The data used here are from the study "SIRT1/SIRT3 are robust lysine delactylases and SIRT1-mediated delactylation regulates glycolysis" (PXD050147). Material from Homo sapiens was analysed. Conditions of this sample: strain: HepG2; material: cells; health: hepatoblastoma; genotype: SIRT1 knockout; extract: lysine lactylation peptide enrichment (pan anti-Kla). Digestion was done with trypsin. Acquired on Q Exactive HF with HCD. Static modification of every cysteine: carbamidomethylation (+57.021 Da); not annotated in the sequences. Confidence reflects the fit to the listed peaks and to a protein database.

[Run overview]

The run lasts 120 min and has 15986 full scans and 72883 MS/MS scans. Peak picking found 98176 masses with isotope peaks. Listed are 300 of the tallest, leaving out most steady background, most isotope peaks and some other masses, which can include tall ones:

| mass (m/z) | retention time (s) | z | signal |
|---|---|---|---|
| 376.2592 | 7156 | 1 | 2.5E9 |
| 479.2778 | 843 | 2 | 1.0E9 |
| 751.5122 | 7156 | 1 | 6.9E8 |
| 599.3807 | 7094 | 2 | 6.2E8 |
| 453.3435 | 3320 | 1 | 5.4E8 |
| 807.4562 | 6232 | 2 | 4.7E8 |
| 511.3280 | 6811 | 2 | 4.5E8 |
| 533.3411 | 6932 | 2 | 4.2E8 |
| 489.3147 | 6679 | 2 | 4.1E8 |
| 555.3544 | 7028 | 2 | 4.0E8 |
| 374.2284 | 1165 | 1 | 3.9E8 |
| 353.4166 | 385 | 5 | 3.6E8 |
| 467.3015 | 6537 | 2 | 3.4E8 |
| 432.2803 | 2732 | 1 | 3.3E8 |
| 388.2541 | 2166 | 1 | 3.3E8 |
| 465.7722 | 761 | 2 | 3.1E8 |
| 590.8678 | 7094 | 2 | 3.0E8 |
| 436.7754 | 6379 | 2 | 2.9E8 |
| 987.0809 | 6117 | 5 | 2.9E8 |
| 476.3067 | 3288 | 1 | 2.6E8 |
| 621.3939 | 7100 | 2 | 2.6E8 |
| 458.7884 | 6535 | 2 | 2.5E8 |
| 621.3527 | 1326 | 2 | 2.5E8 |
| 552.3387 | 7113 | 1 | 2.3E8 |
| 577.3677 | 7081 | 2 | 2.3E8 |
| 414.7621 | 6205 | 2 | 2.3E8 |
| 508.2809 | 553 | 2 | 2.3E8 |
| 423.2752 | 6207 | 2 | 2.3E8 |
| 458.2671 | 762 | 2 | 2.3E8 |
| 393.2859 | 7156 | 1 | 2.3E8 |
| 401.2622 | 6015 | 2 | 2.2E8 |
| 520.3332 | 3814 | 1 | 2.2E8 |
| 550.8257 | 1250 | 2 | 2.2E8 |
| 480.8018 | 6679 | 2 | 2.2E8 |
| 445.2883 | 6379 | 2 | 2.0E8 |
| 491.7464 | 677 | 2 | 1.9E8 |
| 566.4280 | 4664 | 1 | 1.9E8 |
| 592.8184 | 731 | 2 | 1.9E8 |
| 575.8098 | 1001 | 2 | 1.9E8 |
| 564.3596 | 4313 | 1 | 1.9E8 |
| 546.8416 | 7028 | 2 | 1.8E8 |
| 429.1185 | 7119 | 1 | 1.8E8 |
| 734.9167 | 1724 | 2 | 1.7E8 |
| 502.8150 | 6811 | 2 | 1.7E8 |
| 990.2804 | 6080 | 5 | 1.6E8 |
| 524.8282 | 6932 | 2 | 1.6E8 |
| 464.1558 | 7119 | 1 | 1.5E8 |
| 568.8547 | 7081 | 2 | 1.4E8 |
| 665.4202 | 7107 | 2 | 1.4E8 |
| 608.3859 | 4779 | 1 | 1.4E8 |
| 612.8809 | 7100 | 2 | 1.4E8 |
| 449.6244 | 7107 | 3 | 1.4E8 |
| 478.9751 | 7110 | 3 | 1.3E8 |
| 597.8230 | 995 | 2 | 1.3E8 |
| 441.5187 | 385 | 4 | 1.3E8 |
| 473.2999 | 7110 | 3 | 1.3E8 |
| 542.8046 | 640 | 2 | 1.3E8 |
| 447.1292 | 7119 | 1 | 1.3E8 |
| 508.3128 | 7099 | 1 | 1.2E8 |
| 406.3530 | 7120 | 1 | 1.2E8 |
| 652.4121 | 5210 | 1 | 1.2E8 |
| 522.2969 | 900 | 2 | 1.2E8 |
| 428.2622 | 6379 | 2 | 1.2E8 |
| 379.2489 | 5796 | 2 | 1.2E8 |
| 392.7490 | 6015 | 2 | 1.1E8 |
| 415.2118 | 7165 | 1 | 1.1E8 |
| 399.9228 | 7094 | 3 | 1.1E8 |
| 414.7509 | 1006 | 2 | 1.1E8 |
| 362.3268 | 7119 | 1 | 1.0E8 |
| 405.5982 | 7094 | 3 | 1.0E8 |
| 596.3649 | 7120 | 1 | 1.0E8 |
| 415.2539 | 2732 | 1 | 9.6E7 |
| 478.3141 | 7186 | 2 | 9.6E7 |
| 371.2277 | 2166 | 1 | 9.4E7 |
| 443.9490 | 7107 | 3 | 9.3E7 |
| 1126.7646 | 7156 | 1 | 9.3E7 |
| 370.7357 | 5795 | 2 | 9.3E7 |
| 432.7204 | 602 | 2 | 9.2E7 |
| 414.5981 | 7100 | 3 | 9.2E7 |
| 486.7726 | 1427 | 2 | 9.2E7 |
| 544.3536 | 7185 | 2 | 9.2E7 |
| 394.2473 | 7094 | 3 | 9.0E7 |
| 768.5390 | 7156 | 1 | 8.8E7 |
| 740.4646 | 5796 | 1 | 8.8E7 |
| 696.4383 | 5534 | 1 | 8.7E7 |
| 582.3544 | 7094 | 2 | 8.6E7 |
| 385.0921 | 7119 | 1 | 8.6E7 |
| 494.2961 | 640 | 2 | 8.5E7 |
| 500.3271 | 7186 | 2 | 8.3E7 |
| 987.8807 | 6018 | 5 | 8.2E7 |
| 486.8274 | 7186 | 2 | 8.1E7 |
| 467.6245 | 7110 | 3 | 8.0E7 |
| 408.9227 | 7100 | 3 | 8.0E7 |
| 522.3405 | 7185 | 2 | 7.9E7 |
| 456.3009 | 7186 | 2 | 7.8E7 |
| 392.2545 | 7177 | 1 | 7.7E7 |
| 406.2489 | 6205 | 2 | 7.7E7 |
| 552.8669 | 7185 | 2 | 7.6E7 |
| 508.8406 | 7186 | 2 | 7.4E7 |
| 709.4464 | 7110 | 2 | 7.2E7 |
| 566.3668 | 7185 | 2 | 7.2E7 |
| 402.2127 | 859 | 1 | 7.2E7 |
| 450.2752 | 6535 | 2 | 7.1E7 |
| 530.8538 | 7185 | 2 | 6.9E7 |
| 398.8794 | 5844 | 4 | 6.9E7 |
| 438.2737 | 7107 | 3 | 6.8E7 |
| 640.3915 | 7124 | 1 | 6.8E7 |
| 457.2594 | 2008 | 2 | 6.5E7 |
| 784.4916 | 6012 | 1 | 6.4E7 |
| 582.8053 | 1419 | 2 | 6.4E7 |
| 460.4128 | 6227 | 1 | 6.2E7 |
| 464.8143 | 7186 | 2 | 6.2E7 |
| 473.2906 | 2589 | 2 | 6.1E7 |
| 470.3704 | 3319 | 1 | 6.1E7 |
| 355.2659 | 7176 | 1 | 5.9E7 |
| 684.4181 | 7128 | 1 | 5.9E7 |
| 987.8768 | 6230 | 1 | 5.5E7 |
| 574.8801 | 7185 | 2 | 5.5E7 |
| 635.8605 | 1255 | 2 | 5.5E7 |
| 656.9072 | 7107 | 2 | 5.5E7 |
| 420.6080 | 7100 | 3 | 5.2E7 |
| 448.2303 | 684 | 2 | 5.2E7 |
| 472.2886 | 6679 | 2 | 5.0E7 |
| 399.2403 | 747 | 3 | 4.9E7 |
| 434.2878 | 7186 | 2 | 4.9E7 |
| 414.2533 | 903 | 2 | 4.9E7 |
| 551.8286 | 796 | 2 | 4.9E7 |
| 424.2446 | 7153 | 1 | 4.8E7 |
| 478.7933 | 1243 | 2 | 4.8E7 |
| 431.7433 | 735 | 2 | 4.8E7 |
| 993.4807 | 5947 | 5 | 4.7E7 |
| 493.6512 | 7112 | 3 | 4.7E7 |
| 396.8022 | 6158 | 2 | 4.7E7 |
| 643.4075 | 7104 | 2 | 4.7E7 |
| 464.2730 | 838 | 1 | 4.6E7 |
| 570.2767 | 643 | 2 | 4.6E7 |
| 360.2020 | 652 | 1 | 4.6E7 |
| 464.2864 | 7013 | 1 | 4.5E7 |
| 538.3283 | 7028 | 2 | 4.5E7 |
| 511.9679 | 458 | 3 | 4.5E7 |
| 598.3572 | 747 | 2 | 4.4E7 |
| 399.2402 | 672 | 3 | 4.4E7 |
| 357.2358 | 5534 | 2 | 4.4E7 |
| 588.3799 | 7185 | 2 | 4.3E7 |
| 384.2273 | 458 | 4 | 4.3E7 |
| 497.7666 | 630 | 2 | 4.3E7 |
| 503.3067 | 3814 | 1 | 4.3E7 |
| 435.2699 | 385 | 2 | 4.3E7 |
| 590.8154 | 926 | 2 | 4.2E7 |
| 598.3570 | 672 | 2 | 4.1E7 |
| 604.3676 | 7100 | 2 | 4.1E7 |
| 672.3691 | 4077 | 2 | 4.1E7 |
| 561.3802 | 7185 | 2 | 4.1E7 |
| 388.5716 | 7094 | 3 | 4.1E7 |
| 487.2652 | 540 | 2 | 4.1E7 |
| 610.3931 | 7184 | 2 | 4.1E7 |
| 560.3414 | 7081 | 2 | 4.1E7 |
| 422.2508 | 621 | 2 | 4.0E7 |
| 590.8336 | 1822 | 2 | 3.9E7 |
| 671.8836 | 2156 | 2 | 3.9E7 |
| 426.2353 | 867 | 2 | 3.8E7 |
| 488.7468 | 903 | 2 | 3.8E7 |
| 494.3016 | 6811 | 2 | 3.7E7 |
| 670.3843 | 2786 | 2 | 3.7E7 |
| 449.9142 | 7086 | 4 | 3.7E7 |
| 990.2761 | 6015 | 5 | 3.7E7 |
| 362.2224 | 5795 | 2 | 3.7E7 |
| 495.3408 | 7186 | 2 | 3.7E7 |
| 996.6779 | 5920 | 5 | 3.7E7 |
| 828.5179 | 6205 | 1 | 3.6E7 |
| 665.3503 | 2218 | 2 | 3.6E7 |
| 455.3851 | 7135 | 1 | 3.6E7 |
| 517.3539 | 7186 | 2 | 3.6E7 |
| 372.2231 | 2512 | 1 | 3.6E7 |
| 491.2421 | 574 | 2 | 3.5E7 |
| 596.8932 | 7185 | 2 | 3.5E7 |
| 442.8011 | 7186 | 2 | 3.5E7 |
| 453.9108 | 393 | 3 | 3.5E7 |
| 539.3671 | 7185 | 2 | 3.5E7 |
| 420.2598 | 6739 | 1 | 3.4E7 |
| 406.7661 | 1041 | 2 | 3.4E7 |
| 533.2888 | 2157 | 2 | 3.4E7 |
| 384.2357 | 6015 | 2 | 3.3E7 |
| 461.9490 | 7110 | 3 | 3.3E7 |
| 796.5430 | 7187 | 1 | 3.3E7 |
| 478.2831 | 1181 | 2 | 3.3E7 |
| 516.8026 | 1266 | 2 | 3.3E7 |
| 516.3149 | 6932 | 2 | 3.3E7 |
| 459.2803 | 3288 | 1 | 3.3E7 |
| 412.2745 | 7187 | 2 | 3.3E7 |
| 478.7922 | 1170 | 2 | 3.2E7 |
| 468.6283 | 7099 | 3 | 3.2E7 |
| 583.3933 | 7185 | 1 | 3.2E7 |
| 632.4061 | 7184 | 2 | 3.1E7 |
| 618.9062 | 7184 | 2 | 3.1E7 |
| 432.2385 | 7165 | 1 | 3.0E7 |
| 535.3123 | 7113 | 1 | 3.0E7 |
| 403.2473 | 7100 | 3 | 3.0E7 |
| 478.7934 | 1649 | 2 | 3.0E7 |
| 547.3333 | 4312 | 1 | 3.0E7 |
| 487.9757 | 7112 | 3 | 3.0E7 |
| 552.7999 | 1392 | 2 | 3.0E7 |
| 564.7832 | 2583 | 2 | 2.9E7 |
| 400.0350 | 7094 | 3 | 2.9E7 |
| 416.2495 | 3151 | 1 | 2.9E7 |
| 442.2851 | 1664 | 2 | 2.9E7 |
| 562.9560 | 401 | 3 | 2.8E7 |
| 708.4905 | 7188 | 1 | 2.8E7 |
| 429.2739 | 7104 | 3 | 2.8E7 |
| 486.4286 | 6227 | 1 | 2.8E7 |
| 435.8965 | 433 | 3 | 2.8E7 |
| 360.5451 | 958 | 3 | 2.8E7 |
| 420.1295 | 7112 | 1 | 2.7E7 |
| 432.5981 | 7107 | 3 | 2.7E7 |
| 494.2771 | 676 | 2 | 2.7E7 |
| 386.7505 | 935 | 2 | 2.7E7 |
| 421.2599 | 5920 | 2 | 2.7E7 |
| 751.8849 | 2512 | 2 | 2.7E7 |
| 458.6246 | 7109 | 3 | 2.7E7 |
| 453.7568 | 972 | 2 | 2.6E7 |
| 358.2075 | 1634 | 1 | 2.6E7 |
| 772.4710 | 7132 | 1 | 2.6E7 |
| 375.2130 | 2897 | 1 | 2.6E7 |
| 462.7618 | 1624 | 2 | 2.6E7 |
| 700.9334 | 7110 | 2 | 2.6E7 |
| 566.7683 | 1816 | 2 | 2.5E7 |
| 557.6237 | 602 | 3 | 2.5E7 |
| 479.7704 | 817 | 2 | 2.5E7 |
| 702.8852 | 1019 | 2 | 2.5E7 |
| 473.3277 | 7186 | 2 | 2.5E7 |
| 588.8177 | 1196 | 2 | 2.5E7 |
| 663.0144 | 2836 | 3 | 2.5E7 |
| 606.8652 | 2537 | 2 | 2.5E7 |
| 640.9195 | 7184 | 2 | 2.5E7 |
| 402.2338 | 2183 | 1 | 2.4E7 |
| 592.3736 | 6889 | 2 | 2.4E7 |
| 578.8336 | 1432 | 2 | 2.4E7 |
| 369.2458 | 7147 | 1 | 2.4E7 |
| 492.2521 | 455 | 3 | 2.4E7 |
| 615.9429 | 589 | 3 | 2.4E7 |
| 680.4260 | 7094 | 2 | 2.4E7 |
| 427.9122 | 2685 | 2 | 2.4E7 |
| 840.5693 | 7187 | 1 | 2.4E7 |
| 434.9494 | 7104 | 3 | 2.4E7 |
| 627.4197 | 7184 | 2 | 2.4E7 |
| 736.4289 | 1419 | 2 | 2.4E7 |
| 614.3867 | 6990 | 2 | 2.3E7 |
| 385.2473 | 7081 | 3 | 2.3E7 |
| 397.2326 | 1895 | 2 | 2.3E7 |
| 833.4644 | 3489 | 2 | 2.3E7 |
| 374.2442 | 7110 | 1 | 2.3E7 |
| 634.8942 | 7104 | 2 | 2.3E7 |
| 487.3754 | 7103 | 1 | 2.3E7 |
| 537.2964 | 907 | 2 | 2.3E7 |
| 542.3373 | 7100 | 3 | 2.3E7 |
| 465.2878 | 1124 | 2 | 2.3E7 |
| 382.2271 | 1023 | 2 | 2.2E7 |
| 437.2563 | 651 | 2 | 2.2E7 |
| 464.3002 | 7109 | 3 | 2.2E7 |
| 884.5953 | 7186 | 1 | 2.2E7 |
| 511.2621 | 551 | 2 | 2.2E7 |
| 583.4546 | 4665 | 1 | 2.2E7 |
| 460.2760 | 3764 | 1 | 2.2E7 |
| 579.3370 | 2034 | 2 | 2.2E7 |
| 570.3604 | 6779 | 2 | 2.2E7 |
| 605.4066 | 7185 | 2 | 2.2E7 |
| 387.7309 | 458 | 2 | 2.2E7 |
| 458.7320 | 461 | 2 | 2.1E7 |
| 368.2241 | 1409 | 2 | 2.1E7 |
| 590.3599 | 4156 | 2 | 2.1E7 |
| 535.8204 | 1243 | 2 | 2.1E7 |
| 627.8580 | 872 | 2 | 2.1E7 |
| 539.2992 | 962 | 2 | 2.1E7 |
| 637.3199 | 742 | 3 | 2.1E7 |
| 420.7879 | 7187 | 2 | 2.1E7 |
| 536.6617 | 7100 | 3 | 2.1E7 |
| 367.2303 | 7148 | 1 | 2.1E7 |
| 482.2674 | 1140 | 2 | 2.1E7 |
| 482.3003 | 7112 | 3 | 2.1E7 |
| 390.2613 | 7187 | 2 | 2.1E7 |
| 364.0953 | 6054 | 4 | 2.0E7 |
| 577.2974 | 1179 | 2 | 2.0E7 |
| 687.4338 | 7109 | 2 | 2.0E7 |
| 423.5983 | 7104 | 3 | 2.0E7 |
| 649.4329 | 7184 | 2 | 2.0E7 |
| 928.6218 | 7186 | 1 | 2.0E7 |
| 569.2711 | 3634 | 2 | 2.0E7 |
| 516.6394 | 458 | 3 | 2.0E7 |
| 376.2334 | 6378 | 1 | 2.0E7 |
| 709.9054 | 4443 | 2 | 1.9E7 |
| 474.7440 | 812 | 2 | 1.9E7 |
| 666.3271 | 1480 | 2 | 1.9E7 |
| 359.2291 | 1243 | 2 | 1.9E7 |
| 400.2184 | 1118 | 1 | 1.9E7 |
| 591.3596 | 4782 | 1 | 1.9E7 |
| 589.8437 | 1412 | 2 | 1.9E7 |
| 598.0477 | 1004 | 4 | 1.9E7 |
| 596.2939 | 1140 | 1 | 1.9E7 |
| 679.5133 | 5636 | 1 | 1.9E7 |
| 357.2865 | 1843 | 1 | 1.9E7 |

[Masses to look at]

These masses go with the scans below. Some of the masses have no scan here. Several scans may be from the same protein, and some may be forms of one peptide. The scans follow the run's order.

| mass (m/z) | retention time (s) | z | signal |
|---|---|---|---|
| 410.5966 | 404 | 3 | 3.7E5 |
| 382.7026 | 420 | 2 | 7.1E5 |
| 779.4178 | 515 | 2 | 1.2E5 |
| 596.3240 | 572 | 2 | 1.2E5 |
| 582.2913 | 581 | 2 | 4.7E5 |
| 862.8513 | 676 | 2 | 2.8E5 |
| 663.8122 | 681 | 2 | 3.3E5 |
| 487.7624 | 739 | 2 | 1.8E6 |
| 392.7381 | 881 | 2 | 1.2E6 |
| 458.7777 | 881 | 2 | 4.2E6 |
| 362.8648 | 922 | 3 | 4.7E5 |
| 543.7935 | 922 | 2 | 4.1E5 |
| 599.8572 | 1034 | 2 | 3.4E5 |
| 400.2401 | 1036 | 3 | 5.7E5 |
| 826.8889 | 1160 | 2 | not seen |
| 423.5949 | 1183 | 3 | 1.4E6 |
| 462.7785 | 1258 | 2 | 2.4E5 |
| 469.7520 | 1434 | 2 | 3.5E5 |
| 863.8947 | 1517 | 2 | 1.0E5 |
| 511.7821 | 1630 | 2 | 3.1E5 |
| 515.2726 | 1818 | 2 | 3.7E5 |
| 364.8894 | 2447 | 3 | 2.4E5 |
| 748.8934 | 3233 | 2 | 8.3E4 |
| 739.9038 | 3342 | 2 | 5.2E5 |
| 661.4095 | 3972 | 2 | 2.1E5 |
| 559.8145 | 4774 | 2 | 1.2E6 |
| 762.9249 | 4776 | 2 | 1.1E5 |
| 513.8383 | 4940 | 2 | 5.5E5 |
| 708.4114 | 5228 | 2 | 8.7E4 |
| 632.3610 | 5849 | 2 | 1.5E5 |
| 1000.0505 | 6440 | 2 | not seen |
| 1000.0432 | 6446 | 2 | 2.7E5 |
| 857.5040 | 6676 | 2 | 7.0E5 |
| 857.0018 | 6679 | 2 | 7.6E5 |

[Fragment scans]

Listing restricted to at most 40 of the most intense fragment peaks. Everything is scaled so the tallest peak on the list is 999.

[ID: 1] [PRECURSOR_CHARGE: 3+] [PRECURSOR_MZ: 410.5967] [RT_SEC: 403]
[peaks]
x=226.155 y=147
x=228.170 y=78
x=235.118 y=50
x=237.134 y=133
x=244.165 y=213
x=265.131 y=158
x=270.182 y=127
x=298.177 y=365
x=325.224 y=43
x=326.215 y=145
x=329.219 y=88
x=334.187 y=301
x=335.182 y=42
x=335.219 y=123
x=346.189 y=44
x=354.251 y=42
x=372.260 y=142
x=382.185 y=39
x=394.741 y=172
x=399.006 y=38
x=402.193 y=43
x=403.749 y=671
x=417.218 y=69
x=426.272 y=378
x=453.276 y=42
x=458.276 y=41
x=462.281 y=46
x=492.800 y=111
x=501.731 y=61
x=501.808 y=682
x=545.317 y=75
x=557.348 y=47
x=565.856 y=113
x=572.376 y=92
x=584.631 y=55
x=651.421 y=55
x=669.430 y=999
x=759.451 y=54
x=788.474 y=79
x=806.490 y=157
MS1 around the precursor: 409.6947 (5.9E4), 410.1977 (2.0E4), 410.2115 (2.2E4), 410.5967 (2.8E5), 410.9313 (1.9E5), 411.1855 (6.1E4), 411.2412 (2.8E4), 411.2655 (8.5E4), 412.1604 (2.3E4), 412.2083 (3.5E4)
ID: VKPVHPK(+72.02)KPK [fairly confident]
Protein: RNA-binding protein 28 (RBM28, Q9NW13)
Peak assignments: 669.430 (y5); 501.808 (y8 2+); 403.749 (y6 2+); 426.272 (internal-PK(+72.02)K); 298.177 (internal-PK(+72.02)); 334.187 (internal-PVH); 244.165 (y2); 806.490 (y6); 226.155 (y2-H2O); 372.260 (y3); 237.134 (internal-VH); 270.182 (internal-PK(+72.02)-CO); 335.219 (y5 2+); 565.856 (y9 2+); 572.376 (y4); 329.219 (internal-K(+72.02)K); 228.170 (b2); 759.451 (internal-PVHPK(+72.02)K); 235.118 (internal-HP); 557.348 (y9-NH3 2+); 462.281 (internal-KPVH); 325.224 (b3); 354.251 (y3-H2O); 453.276 (y7 2+)

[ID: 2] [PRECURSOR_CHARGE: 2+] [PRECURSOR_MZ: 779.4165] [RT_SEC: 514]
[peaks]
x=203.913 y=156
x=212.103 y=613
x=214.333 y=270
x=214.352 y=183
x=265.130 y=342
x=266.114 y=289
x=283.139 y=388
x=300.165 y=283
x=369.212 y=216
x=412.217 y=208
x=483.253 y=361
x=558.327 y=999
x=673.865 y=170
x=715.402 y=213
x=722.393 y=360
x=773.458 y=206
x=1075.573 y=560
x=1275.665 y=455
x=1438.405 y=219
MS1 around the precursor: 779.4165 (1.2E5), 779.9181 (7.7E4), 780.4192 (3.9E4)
ID: NPAK(+72.02)SNTSKPNTVK [tentative]
Protein: Zinc finger protein 280D (ZNF280D, Q6N043), if the peptide is right
Peak assignments: 558.327 (y5); 212.103 (b2); 1075.573 (y10); 283.139 (b3); 483.253 (b4); 722.393 (y13 2+); 265.130 (b3-H2O); 266.114 (b3-NH3); 369.212 (internal-PAK(+72.02)); 412.217 (internal-PNTV); 773.458 (y7); 673.865 (y12 2+)

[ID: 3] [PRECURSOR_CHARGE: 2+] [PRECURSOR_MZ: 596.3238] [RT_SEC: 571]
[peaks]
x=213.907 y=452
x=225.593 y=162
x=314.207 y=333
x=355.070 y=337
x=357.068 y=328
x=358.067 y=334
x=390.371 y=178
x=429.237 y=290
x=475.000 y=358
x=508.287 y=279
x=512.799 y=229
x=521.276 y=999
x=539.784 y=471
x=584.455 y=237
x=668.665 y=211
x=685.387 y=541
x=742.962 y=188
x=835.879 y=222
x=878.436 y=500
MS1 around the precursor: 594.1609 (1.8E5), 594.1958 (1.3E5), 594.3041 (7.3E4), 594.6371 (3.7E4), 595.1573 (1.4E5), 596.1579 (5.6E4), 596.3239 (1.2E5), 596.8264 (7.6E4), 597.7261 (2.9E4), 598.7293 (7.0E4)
ID: LK(+72.02)DNKPNYK [fairly confident]
Protein: Pescadillo homolog (PES1, O00541)
Peak assignments: 521.276 (y4); 878.436 (y7); 539.784 (y8 2+); 314.207 (b2); 429.237 (b3)

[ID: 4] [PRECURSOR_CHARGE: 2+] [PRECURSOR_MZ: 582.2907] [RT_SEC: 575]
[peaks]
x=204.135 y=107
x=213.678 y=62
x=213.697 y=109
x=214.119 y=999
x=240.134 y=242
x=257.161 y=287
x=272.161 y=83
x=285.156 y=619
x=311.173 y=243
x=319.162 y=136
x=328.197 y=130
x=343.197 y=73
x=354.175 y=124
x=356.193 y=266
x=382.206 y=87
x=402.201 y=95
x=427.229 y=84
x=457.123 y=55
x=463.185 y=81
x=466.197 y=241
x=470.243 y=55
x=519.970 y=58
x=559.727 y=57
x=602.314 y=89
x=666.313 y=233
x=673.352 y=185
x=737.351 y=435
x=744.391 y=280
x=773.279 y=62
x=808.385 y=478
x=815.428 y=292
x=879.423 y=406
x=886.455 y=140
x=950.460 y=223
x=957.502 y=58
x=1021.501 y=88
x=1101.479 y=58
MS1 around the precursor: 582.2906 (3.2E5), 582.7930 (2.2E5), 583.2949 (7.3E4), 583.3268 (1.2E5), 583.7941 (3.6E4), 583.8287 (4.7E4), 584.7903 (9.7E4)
ID: AAAAAAAK(+72.02)M(+15.99)DGK [fairly confident]
Protein: Cyclin-dependent kinase 12 (CDK12, Q9NYV4)
Peak assignments: 214.119 (b3); 285.156 (b4); 808.385 (y7); 737.351 (y6); 879.423 (y8); 815.428 (y8-CH4SO); 257.161 (a4); 744.391 (y7-CH4SO); 356.193 (b5); 466.197 (y4); 666.313 (y5); 950.460 (y9); 673.352 (y6-CH4SO); 319.162 (y3); 328.197 (a5); 204.135 (y2); 402.201 (y4-CH4SO); 602.314 (y5-CH4SO); 1021.501 (y10); 427.229 (b6); 272.161 (internal-AK(+72.02)); 463.185 (internal-K(+72.02)M(+15.99)D); 343.197 (internal-AAK(+72.02)); 957.502 (y10-CH4SO)

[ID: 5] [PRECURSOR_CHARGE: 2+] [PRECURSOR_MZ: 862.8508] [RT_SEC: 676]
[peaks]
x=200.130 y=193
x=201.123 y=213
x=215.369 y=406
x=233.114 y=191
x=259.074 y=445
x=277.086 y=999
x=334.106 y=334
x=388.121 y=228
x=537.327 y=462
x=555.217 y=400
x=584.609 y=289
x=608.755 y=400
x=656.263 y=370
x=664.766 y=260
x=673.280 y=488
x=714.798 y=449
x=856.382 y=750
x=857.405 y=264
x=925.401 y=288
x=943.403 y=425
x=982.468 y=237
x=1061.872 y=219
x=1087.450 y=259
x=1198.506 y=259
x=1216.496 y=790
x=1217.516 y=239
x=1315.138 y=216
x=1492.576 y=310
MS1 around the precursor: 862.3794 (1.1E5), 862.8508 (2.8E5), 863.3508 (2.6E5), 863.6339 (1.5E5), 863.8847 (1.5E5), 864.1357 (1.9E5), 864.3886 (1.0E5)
ID: DSSQHTK(+72.02)SSGEM(+15.99)EVD [leaning]
Protein: Heat shock 70 kDa protein 4L (HSPA4L, O95757), if the peptide is right
Peak assignments: 277.086 (internal-EM(+15.99)); 1216.496 (b11); 856.382 (b7); 673.280 (b12-H2O 2+); 259.074 (internal-EM(+15.99)-H2O); 943.403 (b8); 608.755 (b11 2+); 555.217 (b5); 656.263 (b6); 334.106 (internal-GEM(+15.99)); 1492.576 (b13); 925.401 (b8-H2O); 1198.506 (b11-H2O); 1087.450 (b10); 233.114 (y2)

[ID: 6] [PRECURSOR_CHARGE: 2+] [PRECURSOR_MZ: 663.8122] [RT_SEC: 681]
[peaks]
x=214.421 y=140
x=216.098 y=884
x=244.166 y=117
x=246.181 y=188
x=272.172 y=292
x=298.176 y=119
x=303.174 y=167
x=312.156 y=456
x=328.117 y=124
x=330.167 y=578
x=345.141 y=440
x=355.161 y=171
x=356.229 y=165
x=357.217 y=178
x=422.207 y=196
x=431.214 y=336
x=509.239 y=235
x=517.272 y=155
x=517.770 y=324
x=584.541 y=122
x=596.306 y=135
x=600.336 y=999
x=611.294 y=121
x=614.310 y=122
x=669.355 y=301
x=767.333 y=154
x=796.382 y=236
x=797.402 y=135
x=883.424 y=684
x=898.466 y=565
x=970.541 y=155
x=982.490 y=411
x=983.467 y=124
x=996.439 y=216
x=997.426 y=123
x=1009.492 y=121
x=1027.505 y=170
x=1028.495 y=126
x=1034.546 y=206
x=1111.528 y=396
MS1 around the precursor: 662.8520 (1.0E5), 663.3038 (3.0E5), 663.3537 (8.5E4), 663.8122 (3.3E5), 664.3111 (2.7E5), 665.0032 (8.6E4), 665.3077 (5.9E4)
ID: SQEVSSK(+72.02)SGSMK [fairly confident]
Protein: Cyclin-dependent kinase 12 (CDK12, Q9NYV4)
Peak assignments: 216.098 (b2); 883.424 (y8); 345.141 (b3); 982.490 (y9); 1111.528 (y10); 796.382 (y7); 509.239 (y5); 422.207 (y4); 328.117 (b3-NH3); 611.294 (y11-H2O 2+)

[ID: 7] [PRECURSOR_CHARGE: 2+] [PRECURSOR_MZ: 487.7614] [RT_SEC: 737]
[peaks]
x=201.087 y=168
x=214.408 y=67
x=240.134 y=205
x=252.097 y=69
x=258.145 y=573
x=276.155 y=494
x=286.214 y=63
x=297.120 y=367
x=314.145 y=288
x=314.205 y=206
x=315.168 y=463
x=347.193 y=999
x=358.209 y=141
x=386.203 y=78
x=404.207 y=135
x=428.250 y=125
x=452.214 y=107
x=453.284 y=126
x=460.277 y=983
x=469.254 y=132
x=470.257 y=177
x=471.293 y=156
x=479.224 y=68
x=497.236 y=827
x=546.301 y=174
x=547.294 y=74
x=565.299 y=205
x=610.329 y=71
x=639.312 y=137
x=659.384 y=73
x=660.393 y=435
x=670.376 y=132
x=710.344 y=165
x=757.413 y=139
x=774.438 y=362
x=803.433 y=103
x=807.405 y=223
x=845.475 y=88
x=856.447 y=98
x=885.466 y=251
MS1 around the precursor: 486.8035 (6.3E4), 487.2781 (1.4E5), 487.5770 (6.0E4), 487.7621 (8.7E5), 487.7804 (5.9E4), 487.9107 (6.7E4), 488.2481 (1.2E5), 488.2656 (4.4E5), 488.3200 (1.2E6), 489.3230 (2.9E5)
ID: EANK(+72.02)LAEK [fairly confident]
Protein: Pescadillo homolog (PES1, O00541)
Peak assignments: 347.193 (y3); 460.277 (y4); 497.236 (b4-H2O); 258.145 (y2-H2O); 276.155 (y2); 315.168 (internal-NK(+72.02)); 660.393 (y5); 297.120 (b3-H2O); 774.438 (y6); 201.087 (b2); 757.413 (y6-NH3); 428.250 (internal-NK(+72.02)L); 845.475 (y7); 386.203 (internal-ANK(+72.02))

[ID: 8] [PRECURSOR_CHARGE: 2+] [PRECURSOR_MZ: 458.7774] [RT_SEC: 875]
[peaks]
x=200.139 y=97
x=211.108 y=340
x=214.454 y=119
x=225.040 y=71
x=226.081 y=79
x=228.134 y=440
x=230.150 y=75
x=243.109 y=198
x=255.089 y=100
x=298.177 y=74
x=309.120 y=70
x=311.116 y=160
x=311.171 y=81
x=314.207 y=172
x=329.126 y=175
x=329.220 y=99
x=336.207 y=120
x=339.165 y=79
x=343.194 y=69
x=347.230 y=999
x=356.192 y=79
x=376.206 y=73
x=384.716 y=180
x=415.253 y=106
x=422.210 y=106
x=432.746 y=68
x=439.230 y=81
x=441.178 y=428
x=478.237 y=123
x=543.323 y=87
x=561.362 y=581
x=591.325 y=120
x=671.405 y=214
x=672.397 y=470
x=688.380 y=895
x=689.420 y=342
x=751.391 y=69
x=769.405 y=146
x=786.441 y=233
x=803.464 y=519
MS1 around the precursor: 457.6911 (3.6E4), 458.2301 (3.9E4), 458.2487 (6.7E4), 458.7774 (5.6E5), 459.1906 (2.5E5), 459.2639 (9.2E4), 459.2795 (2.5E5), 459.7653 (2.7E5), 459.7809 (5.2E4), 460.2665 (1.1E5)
ID: LNQTLK(+72.02)K [leaning]; or LNQTLKK(+72.02) [doubtful]
Localization is not certain.
Protein: Heat shock 70 kDa protein 4L (HSPA4L, O95757), if the peptide is right
Peak assignments (first sequence): 347.230 (y2); 561.362 (y4); 803.464 (y6); 672.397 (y5-NH3); 228.134 (b2); 689.420 (y5); 211.108 (b2-NH3); 786.441 (y6-NH3); 671.405 (y5-H2O); 243.109 (internal-NQ); 314.207 (internal-LK(+72.02)); 336.207 (y5-H2O 2+); 415.253 (internal-TLK(+72.02)); 329.220 (y2-H2O); 200.139 (a2); 439.230 (b4-H2O); 339.165 (b3-NH3); 356.192 (b3)

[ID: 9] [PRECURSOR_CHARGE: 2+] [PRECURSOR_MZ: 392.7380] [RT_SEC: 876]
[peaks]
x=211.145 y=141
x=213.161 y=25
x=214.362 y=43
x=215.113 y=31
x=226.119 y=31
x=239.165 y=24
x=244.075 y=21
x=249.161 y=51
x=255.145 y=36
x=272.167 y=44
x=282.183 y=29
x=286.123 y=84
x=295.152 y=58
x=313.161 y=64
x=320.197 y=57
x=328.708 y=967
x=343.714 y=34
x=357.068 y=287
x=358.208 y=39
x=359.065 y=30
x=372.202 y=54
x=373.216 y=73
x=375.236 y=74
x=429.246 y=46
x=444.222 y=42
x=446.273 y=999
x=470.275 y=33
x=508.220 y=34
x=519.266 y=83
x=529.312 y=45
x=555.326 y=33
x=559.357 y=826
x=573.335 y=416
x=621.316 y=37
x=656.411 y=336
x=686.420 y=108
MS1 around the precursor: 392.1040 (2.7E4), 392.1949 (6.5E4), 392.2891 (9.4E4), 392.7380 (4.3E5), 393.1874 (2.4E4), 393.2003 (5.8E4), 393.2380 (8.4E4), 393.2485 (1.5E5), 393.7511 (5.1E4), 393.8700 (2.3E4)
ID: GAPLAK(+72.02)R [leaning]
Protein: RNA-binding protein 28 (RBM28, Q9NW13), if the peptide is right
Peak assignments: 446.273 (y3); 328.708 (y5 2+); 559.357 (y4); 656.411 (y5); 211.145 (internal-PL); 375.236 (y2); 320.197 (y5-NH3 2+); 429.246 (y3-NH3); 358.208 (y2-NH3); 226.119 (b3); 282.183 (internal-APL)

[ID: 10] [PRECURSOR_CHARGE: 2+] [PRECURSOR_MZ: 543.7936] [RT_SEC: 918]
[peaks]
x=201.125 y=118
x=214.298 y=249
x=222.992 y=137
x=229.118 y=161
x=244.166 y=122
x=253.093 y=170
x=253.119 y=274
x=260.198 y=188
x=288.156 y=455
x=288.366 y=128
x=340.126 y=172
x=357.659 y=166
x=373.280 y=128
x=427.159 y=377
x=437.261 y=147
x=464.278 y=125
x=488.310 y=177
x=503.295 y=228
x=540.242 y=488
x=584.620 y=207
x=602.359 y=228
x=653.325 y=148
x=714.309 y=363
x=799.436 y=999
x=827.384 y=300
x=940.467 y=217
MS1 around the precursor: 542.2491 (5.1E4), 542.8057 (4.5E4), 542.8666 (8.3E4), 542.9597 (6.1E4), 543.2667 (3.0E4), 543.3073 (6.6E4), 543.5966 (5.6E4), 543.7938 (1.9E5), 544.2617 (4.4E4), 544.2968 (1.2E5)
ID: SK(+72.02)SSHDLLK [fairly confident]
Protein: Spliceosome-associated protein CWC27 homolog (CWC27, Q6UX04)
Peak assignments: 799.436 (y7); 288.156 (b2); 427.159 (internal-SSHD); 714.309 (b6); 827.384 (b7); 940.467 (b8); 260.198 (y2); 488.310 (y4); 340.126 (internal-SHD); 253.093 (internal-HD); 357.659 (b6 2+); 229.118 (internal-DL); 373.280 (y3); 201.125 (internal-DL-CO)

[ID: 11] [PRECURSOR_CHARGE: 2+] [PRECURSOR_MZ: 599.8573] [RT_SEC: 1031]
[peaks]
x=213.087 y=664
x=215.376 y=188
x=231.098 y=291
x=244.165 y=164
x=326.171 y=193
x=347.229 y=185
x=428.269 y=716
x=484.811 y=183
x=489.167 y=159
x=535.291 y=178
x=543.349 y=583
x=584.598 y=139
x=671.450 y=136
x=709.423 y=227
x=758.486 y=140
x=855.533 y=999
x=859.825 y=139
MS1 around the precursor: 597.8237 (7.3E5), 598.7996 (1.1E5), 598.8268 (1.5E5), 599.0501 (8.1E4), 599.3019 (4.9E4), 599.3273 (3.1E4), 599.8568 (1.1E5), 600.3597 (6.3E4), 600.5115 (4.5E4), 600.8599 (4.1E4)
ID: ETLPSKPVK(+72.02)K [leaning]; or ETLPSKPVKK(+72.02) [doubtful]
Localization is not certain.
Protein: Cyclin-dependent kinase 12 (CDK12, Q9NYV4)
Peak assignments (first sequence): 855.533 (y7); 428.269 (y7 2+); 213.087 (b2-H2O); 543.349 (y4); 231.098 (b2); 709.423 (internal-PSKPVK(+72.02)); 326.171 (b3-H2O); 347.229 (y2); 484.811 (y8 2+); 758.486 (y6); 671.450 (y5)

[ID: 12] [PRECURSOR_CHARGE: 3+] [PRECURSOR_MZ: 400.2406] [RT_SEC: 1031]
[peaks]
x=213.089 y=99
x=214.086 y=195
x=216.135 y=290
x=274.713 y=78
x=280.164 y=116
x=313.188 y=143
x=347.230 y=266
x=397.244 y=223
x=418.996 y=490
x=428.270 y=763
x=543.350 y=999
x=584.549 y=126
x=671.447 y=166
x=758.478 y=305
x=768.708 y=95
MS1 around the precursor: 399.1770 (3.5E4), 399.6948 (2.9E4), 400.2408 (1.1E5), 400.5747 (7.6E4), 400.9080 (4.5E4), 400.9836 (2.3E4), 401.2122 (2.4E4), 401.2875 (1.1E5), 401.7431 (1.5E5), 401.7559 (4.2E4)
ID: ETLPSKPVK(+72.02)K [fairly confident]
Protein: Cyclin-dependent kinase 12 (CDK12, Q9NYV4)
Peak assignments: 543.350 (y4); 428.270 (y7 2+); 758.478 (y6); 216.135 (internal-SK); 347.230 (y2); 397.244 (internal-PVK(+72.02)); 671.447 (y5); 313.188 (internal-PSK); 213.089 (b2-H2O)

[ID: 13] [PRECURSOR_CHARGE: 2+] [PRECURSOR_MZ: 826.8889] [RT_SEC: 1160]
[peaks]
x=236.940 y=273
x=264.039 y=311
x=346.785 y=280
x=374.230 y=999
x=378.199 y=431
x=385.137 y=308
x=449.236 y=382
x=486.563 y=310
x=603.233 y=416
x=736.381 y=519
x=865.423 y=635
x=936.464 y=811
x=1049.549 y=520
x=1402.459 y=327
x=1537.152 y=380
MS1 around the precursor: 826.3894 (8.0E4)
ID: SAEEGELAESK(+72.02)SSQK at M+1 [tentative]
Protein: 182 kDa tankyrase-1-binding protein (TNKS1BP1, Q9C0C2), if the peptide is right
Peak assignments: 936.464 (y8); 865.423 (y7); 1049.549 (y9); 736.381 (y6); 603.233 (b6); 449.236 (y4)

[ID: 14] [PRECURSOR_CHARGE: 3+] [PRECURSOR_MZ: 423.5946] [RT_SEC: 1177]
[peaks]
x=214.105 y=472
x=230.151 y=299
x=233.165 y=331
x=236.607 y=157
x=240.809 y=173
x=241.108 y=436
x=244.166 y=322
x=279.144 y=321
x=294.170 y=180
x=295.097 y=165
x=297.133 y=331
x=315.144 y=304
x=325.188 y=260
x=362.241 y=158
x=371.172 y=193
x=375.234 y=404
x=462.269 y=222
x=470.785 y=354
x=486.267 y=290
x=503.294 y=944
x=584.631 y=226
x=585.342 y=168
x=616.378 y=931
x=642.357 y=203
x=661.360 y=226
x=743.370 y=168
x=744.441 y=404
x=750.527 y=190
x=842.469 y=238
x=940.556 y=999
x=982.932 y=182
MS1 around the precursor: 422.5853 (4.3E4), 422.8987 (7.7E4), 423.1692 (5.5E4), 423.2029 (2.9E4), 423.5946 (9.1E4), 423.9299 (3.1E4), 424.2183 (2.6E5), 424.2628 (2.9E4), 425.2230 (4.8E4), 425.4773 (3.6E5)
ID: VTKPVQIQK(+72.02)R [leaning]
Protein: RNA-binding protein 28 (RBM28, Q9NW13), if the peptide is right
Peak assignments: 940.556 (y7); 503.294 (y3); 616.378 (y4); 744.441 (y5); 375.234 (y2); 470.785 (y7 2+); 230.151 (internal-TK); 486.267 (y3-NH3); 325.188 (internal-PVQ); 462.269 (y7-NH3 2+); 585.342 (y9 2+)

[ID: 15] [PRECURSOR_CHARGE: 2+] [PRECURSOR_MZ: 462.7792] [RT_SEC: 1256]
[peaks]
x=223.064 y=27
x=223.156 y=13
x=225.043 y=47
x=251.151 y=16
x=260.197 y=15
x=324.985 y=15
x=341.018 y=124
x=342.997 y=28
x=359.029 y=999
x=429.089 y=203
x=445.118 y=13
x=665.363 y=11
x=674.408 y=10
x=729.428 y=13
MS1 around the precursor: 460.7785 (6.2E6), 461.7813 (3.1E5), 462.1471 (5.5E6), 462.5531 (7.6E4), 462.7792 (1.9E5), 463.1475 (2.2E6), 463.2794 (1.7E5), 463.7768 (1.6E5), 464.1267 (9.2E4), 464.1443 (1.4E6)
ID: HLVK(+72.02)DLK [tentative]
Protein: Cyclin-dependent kinase 12 (CDK12, Q9NYV4), if the peptide is right
Peak assignments: 251.151 (b2); 260.197 (y2); 223.156 (a2); 665.363 (b5); 674.408 (y5)

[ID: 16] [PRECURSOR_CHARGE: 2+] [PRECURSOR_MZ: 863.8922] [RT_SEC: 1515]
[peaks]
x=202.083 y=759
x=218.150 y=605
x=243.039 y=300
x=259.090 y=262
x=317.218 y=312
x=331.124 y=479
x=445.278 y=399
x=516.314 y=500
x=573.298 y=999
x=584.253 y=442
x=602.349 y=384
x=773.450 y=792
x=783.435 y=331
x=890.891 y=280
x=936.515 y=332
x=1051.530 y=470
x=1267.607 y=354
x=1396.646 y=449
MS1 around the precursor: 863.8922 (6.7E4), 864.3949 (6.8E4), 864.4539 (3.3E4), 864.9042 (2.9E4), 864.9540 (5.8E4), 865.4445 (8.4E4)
ID: SNEETDDYGK(+72.02)AQVAK [fairly confident]
Protein: Cyclin-dependent kinase 12 (CDK12, Q9NYV4)
Peak assignments: 773.450 (y7); 202.083 (b2); 218.150 (y2); 516.314 (y5); 331.124 (b3); 1051.530 (y9); 1396.646 (y12); 445.278 (y4); 1267.607 (y11); 936.515 (y8); 317.218 (y3); 259.090 (internal-EE)

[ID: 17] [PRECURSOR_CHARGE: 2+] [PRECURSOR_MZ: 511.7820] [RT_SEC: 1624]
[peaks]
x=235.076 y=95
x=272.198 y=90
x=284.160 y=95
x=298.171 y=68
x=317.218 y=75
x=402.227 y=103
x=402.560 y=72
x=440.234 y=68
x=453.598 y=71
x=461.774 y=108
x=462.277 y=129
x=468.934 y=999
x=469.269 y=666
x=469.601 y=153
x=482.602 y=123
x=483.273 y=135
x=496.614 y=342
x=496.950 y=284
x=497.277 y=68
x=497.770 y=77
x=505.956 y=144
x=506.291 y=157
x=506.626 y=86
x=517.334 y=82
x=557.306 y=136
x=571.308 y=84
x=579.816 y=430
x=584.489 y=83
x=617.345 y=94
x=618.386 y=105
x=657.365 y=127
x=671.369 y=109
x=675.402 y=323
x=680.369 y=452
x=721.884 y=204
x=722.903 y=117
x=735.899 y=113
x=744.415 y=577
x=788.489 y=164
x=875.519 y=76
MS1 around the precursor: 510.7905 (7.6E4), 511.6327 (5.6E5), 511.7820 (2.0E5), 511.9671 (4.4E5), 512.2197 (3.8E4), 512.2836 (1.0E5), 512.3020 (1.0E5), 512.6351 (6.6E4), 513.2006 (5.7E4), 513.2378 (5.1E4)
ID: M(+15.99)SLGTK(+72.02)GLK [doubtful]
Protein: 182 kDa tankyrase-1-binding protein (TNKS1BP1, Q9C0C2), if the peptide is right
Peak assignments: 675.402 (y6); 788.489 (y7); 618.386 (y5); 284.160 (b3-CH4SO); 235.076 (b2); 517.334 (y4); 875.519 (y8); 317.218 (y3)

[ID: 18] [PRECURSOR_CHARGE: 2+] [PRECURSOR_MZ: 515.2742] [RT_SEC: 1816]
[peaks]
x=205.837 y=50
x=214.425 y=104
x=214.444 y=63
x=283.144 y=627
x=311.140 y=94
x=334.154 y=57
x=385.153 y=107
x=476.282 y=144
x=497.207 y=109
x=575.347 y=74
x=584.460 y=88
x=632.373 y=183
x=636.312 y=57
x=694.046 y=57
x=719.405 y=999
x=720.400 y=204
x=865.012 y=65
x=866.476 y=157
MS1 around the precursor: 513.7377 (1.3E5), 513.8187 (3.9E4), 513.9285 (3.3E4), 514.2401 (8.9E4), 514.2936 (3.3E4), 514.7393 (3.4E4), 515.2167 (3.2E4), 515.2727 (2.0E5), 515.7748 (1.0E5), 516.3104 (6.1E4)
ID: YFSGVTK(+72.02)R [fairly confident]
Protein: tRNA (guanine(10)-N(2))-methyltransferase TRMT11 (TRMT11, Q7Z4G4)
Peak assignments: 719.405 (y6); 283.144 (a2); 632.373 (y5); 866.476 (y7); 476.282 (y3); 311.140 (b2); 575.347 (y4)

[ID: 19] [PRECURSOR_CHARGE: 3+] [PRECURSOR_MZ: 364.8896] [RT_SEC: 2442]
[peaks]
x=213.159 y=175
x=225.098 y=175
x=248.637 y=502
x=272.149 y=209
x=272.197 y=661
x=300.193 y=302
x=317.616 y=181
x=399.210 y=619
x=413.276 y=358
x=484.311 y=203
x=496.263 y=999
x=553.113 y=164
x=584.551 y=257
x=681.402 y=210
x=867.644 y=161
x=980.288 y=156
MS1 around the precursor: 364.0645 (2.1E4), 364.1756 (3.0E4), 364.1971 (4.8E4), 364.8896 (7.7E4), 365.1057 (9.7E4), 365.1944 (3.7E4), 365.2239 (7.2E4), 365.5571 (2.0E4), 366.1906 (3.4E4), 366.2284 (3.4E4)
ID: K(+72.02)VLALPSHR [leaning]
Protein: RNA-binding protein 28 (RBM28, Q9NW13), if the peptide is right
Peak assignments: 496.263 (y4); 272.197 (a2); 399.210 (y3); 248.637 (y4 2+); 413.276 (b3); 300.193 (b2); 484.311 (b4); 213.159 (internal-VL); 225.098 (internal-SH)

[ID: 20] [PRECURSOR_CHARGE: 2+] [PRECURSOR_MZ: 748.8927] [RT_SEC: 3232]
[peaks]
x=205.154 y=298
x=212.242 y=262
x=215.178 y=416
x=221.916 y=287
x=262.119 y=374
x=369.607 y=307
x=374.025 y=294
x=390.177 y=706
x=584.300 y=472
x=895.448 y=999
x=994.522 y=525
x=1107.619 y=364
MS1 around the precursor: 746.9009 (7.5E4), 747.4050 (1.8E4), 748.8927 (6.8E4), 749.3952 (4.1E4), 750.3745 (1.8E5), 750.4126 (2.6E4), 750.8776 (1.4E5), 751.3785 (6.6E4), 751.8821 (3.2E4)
ID: FNQLVEQYK(+72.02)QK [doubtful]
Protein: RNA-binding protein 28 (RBM28, Q9NW13), if the peptide is right
Peak assignments: 895.448 (y6); 390.177 (b3); 994.522 (y7); 262.119 (b2)

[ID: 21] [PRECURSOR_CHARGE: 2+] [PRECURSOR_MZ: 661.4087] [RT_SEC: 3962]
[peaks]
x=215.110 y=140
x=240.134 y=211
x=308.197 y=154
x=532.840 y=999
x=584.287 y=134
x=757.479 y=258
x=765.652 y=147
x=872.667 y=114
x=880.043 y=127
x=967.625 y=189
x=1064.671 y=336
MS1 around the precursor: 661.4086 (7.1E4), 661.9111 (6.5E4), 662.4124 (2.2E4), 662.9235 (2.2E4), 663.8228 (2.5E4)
ID: EKPPLPK(+72.02)ILSK [doubtful]
Protein: Protein NPAT (NPAT, Q14207), if the peptide is right
Peak assignments: 532.840 (y9 2+); 1064.671 (y9); 757.479 (y6); 240.134 (b2-H2O); 967.625 (y8); 308.197 (internal-PPL)

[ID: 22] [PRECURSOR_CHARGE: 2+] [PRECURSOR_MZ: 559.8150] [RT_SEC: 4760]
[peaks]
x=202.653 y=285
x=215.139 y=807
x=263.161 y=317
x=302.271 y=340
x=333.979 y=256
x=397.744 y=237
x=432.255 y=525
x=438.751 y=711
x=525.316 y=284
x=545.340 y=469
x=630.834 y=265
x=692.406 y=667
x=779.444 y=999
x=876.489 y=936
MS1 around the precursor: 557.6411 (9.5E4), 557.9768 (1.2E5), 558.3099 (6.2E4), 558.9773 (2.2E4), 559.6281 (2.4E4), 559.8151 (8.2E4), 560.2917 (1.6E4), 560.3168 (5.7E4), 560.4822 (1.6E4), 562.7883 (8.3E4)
ID: ELPSFLGK(+72.02)R [leaning]
Protein: Protein S100-A4 (S100A4, P26447), if the peptide is right
Peak assignments: 779.444 (y6); 876.489 (y7); 215.139 (a2); 438.751 (y7 2+); 692.406 (y5); 432.255 (y3); 545.340 (y4)

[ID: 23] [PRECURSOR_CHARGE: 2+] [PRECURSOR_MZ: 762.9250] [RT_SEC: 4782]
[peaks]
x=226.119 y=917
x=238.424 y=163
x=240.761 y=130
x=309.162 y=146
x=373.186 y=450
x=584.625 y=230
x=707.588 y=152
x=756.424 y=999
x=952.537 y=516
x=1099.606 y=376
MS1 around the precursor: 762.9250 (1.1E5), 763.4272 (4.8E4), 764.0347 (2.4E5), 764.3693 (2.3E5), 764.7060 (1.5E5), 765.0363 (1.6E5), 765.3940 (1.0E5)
ID: SIPQFPVPPK(+72.02)SQK [doubtful]
Protein: Protein NPAT (NPAT, Q14207), if the peptide is right
Peak assignments: 756.424 (y6); 226.119 (internal-PQ); 952.537 (y8); 373.186 (internal-PQF); 1099.606 (y9)

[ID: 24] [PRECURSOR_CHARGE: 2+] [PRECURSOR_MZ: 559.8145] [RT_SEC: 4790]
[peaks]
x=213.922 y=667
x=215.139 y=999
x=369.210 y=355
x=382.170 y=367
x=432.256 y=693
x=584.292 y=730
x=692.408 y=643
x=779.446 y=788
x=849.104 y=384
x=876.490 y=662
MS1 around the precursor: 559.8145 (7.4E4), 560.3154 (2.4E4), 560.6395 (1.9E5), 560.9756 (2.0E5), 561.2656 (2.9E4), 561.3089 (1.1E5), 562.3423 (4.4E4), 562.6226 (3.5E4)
ID: ELPSFLGK(+72.02)R [fairly confident]
Protein: Protein S100-A4 (S100A4, P26447)
Peak assignments: 215.139 (a2); 779.446 (y6); 432.256 (y3); 876.490 (y7); 692.408 (y5)

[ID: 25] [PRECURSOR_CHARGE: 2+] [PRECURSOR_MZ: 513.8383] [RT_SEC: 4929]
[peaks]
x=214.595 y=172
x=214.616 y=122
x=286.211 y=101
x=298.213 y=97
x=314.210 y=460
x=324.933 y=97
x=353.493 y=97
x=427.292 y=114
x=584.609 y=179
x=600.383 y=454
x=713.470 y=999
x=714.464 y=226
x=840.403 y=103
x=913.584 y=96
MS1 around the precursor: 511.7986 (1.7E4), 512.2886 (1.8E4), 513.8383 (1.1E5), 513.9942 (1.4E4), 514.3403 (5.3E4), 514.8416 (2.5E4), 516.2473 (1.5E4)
ID: LK(+72.02)LLALQR [tentative]
Protein: Pescadillo homolog (PES1, O00541), if the peptide is right
Peak assignments: 713.470 (y6); 314.210 (b2); 600.383 (y5); 427.292 (b3); 286.211 (a2); 298.213 (internal-LLA); 913.584 (y7)

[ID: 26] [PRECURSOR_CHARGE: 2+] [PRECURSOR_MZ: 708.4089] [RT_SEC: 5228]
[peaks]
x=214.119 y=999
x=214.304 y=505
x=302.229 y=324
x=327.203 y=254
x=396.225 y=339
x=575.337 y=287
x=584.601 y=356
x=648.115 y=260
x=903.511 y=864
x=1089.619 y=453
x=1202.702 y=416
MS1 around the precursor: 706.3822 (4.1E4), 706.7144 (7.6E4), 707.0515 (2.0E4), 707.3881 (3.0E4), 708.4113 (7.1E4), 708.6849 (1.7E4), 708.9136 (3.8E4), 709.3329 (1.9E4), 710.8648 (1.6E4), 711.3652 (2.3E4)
ID: NVLSVGTAVK(+72.02)DLK [doubtful]
Protein: Protein NPAT (NPAT, Q14207), if the peptide is right
Peak assignments: 214.119 (b2); 903.511 (y8); 1089.619 (y10); 1202.702 (y11); 396.225 (b4-H2O); 575.337 (y4); 327.203 (b3)

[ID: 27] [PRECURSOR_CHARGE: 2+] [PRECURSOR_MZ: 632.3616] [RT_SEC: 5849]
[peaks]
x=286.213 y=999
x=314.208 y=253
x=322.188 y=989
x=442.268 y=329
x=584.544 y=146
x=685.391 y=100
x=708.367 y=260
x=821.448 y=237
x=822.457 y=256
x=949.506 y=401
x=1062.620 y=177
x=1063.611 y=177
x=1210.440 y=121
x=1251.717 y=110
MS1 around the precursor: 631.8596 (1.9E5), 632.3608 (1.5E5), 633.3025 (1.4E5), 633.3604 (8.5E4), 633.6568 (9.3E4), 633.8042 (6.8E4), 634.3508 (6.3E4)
ID: K(+72.02)LQLSLADFR at M+1 [tentative]
Protein: Pescadillo homolog (PES1, O00541), if the peptide is right
Peak assignments: 286.213 (a2); 322.188 (y2); 949.506 (y8); 442.268 (b3); 708.367 (y6); 822.457 (y7 M+1); 314.208 (b2); 821.448 (y7)

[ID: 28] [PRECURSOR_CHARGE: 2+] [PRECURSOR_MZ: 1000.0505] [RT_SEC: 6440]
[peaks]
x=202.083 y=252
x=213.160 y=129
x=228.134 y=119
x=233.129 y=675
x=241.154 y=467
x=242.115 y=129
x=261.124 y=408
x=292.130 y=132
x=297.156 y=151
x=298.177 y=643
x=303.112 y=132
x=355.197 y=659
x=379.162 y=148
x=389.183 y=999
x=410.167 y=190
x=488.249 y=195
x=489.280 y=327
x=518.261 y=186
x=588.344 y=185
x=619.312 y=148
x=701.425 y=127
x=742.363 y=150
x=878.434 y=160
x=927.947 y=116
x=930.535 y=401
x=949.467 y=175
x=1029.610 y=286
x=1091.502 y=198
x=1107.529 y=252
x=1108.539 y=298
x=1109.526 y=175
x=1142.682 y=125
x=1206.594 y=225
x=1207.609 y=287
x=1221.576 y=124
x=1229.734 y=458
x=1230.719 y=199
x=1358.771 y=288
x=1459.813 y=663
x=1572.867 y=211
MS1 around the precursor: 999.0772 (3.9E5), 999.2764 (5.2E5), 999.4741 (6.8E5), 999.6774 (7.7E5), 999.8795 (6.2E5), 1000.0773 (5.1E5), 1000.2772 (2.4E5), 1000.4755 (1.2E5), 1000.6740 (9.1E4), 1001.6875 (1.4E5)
ID: NSGPALTESLVQTLVK(+72.02)NR [fairly confident]
Protein: Cyclin-dependent kinase 12 (CDK12, Q9NYV4)
Peak assignments: 1459.813 (y12); 1229.734 (y10); 930.535 (y7); 489.280 (y3); 1358.771 (y11); 1029.610 (y8); 202.083 (b2); 1572.867 (y13); 410.167 (b5-NH3); 588.344 (y4); 242.115 (internal-SGP); 701.425 (y5); 1142.682 (y9)

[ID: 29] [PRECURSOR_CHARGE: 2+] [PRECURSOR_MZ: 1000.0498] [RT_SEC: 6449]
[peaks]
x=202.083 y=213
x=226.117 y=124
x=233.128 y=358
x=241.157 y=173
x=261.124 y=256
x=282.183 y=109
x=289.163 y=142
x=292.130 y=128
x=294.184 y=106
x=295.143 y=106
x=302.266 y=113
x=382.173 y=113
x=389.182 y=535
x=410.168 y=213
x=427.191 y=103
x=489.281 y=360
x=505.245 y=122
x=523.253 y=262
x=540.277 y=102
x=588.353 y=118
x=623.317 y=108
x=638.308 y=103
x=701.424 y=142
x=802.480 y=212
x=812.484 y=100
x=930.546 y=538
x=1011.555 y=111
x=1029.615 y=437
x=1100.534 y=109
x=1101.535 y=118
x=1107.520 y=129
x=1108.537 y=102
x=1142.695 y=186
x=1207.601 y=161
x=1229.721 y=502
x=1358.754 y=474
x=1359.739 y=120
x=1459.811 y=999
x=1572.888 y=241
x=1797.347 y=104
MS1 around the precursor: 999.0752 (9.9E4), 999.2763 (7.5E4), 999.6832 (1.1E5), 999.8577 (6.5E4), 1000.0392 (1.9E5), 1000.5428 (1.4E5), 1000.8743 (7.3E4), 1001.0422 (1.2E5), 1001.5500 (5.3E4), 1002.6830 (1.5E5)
The same precursor as scan 28 and at about the same time. Recurring here: scan 28's y5, y7, y8, y9, y10, y11, y12 and y13.
ID: NSGPALTESLVQTLVK(+72.02)NR [fairly confident]
Protein: Cyclin-dependent kinase 12 (CDK12, Q9NYV4)
Peak assignments: 1459.811 (y12); 930.546 (y7); 1229.721 (y10); 1358.754 (y11); 1029.615 (y8); 489.281 (y3); 523.253 (b6-NH3); 1572.888 (y13); 410.168 (b5-NH3); 202.083 (b2); 802.480 (y6); 1142.695 (y9); 701.424 (y5); 289.163 (y2); 226.117 (internal-GPA); 588.353 (y4); 282.183 (internal-PAL); 623.317 (b7-H2O); 427.191 (b5); 540.277 (b6)

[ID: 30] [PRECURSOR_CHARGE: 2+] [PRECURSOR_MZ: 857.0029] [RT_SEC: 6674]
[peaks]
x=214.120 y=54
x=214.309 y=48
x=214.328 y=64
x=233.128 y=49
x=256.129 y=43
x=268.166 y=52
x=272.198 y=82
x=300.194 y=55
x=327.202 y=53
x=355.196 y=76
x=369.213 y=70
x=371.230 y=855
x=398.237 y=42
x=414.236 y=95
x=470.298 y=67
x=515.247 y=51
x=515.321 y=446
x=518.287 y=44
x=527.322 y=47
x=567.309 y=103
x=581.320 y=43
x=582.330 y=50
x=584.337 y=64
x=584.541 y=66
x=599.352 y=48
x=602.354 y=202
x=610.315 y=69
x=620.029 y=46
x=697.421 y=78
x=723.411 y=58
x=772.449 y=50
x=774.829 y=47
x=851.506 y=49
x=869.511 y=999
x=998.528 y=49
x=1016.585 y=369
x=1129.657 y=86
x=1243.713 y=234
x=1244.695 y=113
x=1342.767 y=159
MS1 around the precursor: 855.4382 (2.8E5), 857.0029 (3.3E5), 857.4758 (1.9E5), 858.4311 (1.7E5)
ID: GLK(+72.02)VNLFPGLSPSALK [leaning]
Protein: 182 kDa tankyrase-1-binding protein (TNKS1BP1, Q9C0C2), if the peptide is right
Peak assignments: 869.511 (y9); 371.230 (b3); 515.321 (y5); 1016.585 (y10); 1243.713 (y12); 602.354 (y6); 1342.767 (y13); 567.309 (b5-NH3); 414.236 (internal-K(+72.02)VN); 1129.657 (y11); 272.198 (internal-K(+72.02)V-CO); 697.421 (b6); 355.196 (internal-PGLS); 369.213 (internal-PSAL); 470.298 (b4); 584.337 (b5); 300.194 (internal-K(+72.02)V); 214.120 (internal-VN); 327.202 (internal-VNL); 268.166 (internal-PGL); 772.449 (y8); 851.506 (y9-H2O); 527.322 (internal-LK(+72.02)VN); 256.129 (internal-PSA)

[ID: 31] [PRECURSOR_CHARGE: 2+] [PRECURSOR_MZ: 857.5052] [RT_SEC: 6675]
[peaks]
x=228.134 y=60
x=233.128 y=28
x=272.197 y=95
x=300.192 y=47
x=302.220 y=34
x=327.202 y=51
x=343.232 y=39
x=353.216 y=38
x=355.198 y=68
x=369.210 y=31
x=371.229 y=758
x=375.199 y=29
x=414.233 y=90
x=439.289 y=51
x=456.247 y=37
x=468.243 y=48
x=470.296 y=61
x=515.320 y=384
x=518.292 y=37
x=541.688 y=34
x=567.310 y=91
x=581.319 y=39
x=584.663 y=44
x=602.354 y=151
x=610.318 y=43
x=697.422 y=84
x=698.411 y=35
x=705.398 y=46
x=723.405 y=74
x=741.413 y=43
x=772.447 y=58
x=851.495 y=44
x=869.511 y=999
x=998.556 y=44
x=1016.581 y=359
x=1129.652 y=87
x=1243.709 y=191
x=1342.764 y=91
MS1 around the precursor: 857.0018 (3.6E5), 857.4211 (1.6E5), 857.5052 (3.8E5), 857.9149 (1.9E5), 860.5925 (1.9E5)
ID: GLK(+72.02)VNLFPGLSPSALK at M+1 [fairly confident]
Protein: 182 kDa tankyrase-1-binding protein (TNKS1BP1, Q9C0C2)
Peak assignments: 869.511 (y9); 371.229 (b3); 515.320 (y5); 1016.581 (y10); 1243.709 (y12); 602.354 (y6); 272.197 (internal-K(+72.02)V-CO); 567.310 (b5-NH3); 1342.764 (y13); 414.233 (internal-K(+72.02)VN); 1129.652 (y11); 697.422 (b6); 355.198 (internal-PGLS); 470.296 (b4); 228.134 (internal-NL); 772.447 (y8); 327.202 (internal-VNL); 300.192 (internal-K(+72.02)V); 851.495 (y9-H2O); 998.556 (b9); 343.232 (a3); 353.216 (b3-H2O); 698.411 (y7-NH3); 369.210 (internal-PSAL); 375.199 (internal-NLF)

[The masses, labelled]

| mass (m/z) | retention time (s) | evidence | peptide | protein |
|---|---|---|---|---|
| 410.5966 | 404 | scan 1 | VKPVHPK(+72.02)KPK | RBM28 |
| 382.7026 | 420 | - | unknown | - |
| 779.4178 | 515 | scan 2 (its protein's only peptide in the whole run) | NPAK(+72.02)SNTSKPNTVK (only a guess) | ZNF280D, if the peptide is right (rests on one peptide) |
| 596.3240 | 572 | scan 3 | LK(+72.02)DNKPNYK | PES1 |
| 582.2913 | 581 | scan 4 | AAAAAAAK(+72.02)M(+15.99)DGK | CDK12 |
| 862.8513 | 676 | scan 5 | DSSQHTK(+72.02)SSGEM(+15.99)EVD (uncertain) | HSPA4L, if the peptide is right |
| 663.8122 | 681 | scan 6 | SQEVSSK(+72.02)SGSMK | CDK12 |
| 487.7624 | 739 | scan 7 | EANK(+72.02)LAEK | PES1 |
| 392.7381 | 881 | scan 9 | GAPLAK(+72.02)R (uncertain) | RBM28, if the peptide is right |
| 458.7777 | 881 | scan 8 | LNQTLK(+72.02)K (uncertain) | HSPA4L, if the peptide is right |
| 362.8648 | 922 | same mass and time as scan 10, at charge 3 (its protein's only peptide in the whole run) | SK(+72.02)SSHDLLK | CWC27 (rests on one peptide) |
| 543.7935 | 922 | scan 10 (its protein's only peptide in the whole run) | SK(+72.02)SSHDLLK | CWC27 (rests on one peptide) |
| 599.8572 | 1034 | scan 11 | ETLPSKPVK(+72.02)K (site uncertain) | CDK12 |
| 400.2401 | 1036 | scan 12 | ETLPSKPVK(+72.02)K | CDK12 |
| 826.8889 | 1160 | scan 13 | SAEEGELAESK(+72.02)SSQK at M+1 (only a guess) | TNKS1BP1, if the peptide is right |
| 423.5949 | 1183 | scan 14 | VTKPVQIQK(+72.02)R (uncertain) | RBM28, if the peptide is right |
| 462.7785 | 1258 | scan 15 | HLVK(+72.02)DLK (only a guess) | CDK12, if the peptide is right |
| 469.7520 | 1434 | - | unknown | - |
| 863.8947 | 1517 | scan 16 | SNEETDDYGK(+72.02)AQVAK | CDK12 |
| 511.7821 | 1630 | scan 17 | M(+15.99)SLGTK(+72.02)GLK (only a guess) | TNKS1BP1, if the peptide is right |
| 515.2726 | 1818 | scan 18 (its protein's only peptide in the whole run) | YFSGVTK(+72.02)R | TRMT11 (rests on one peptide) |
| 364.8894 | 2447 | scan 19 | K(+72.02)VLALPSHR (uncertain) | RBM28, if the peptide is right |
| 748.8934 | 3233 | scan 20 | FNQLVEQYK(+72.02)QK (only a guess) | RBM28, if the peptide is right |
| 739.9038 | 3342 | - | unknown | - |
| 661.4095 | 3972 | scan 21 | EKPPLPK(+72.02)ILSK (only a guess) | NPAT, if the peptide is right |
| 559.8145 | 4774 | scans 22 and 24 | ELPSFLGK(+72.02)R | S100A4 |
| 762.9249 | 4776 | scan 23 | SIPQFPVPPK(+72.02)SQK (only a guess) | NPAT, if the peptide is right |
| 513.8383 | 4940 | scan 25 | LK(+72.02)LLALQR (only a guess) | PES1, if the peptide is right |
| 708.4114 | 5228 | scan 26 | NVLSVGTAVK(+72.02)DLK (only a guess) | NPAT, if the peptide is right |
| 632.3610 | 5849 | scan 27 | K(+72.02)LQLSLADFR at M+1 (only a guess) | PES1, if the peptide is right |
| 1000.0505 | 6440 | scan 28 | NSGPALTESLVQTLVK(+72.02)NR | CDK12 |
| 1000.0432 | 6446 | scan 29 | NSGPALTESLVQTLVK(+72.02)NR | CDK12 |
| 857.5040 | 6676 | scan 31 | GLK(+72.02)VNLFPGLSPSALK at M+1 | TNKS1BP1 |
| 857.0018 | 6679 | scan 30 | GLK(+72.02)VNLFPGLSPSALK (uncertain) | TNKS1BP1, if the peptide is right |

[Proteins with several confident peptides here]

- Scans 3 and 7: 2 peptides of Pescadillo homolog (PES1, O00541). These scans cover residues 107-115 and 561-568 of its 588 residues. Scans 25 and 27 may belong here too.
- Scans 4, 6, 11, 12, 16, 28 and 29: 5 peptides of Cyclin-dependent kinase 12 (CDK12, Q9NYV4). These scans cover residues 133-144, 154-168, 407-418, 647-656 and 1357-1374 of its 1490 residues. Scan 15 may belong here too.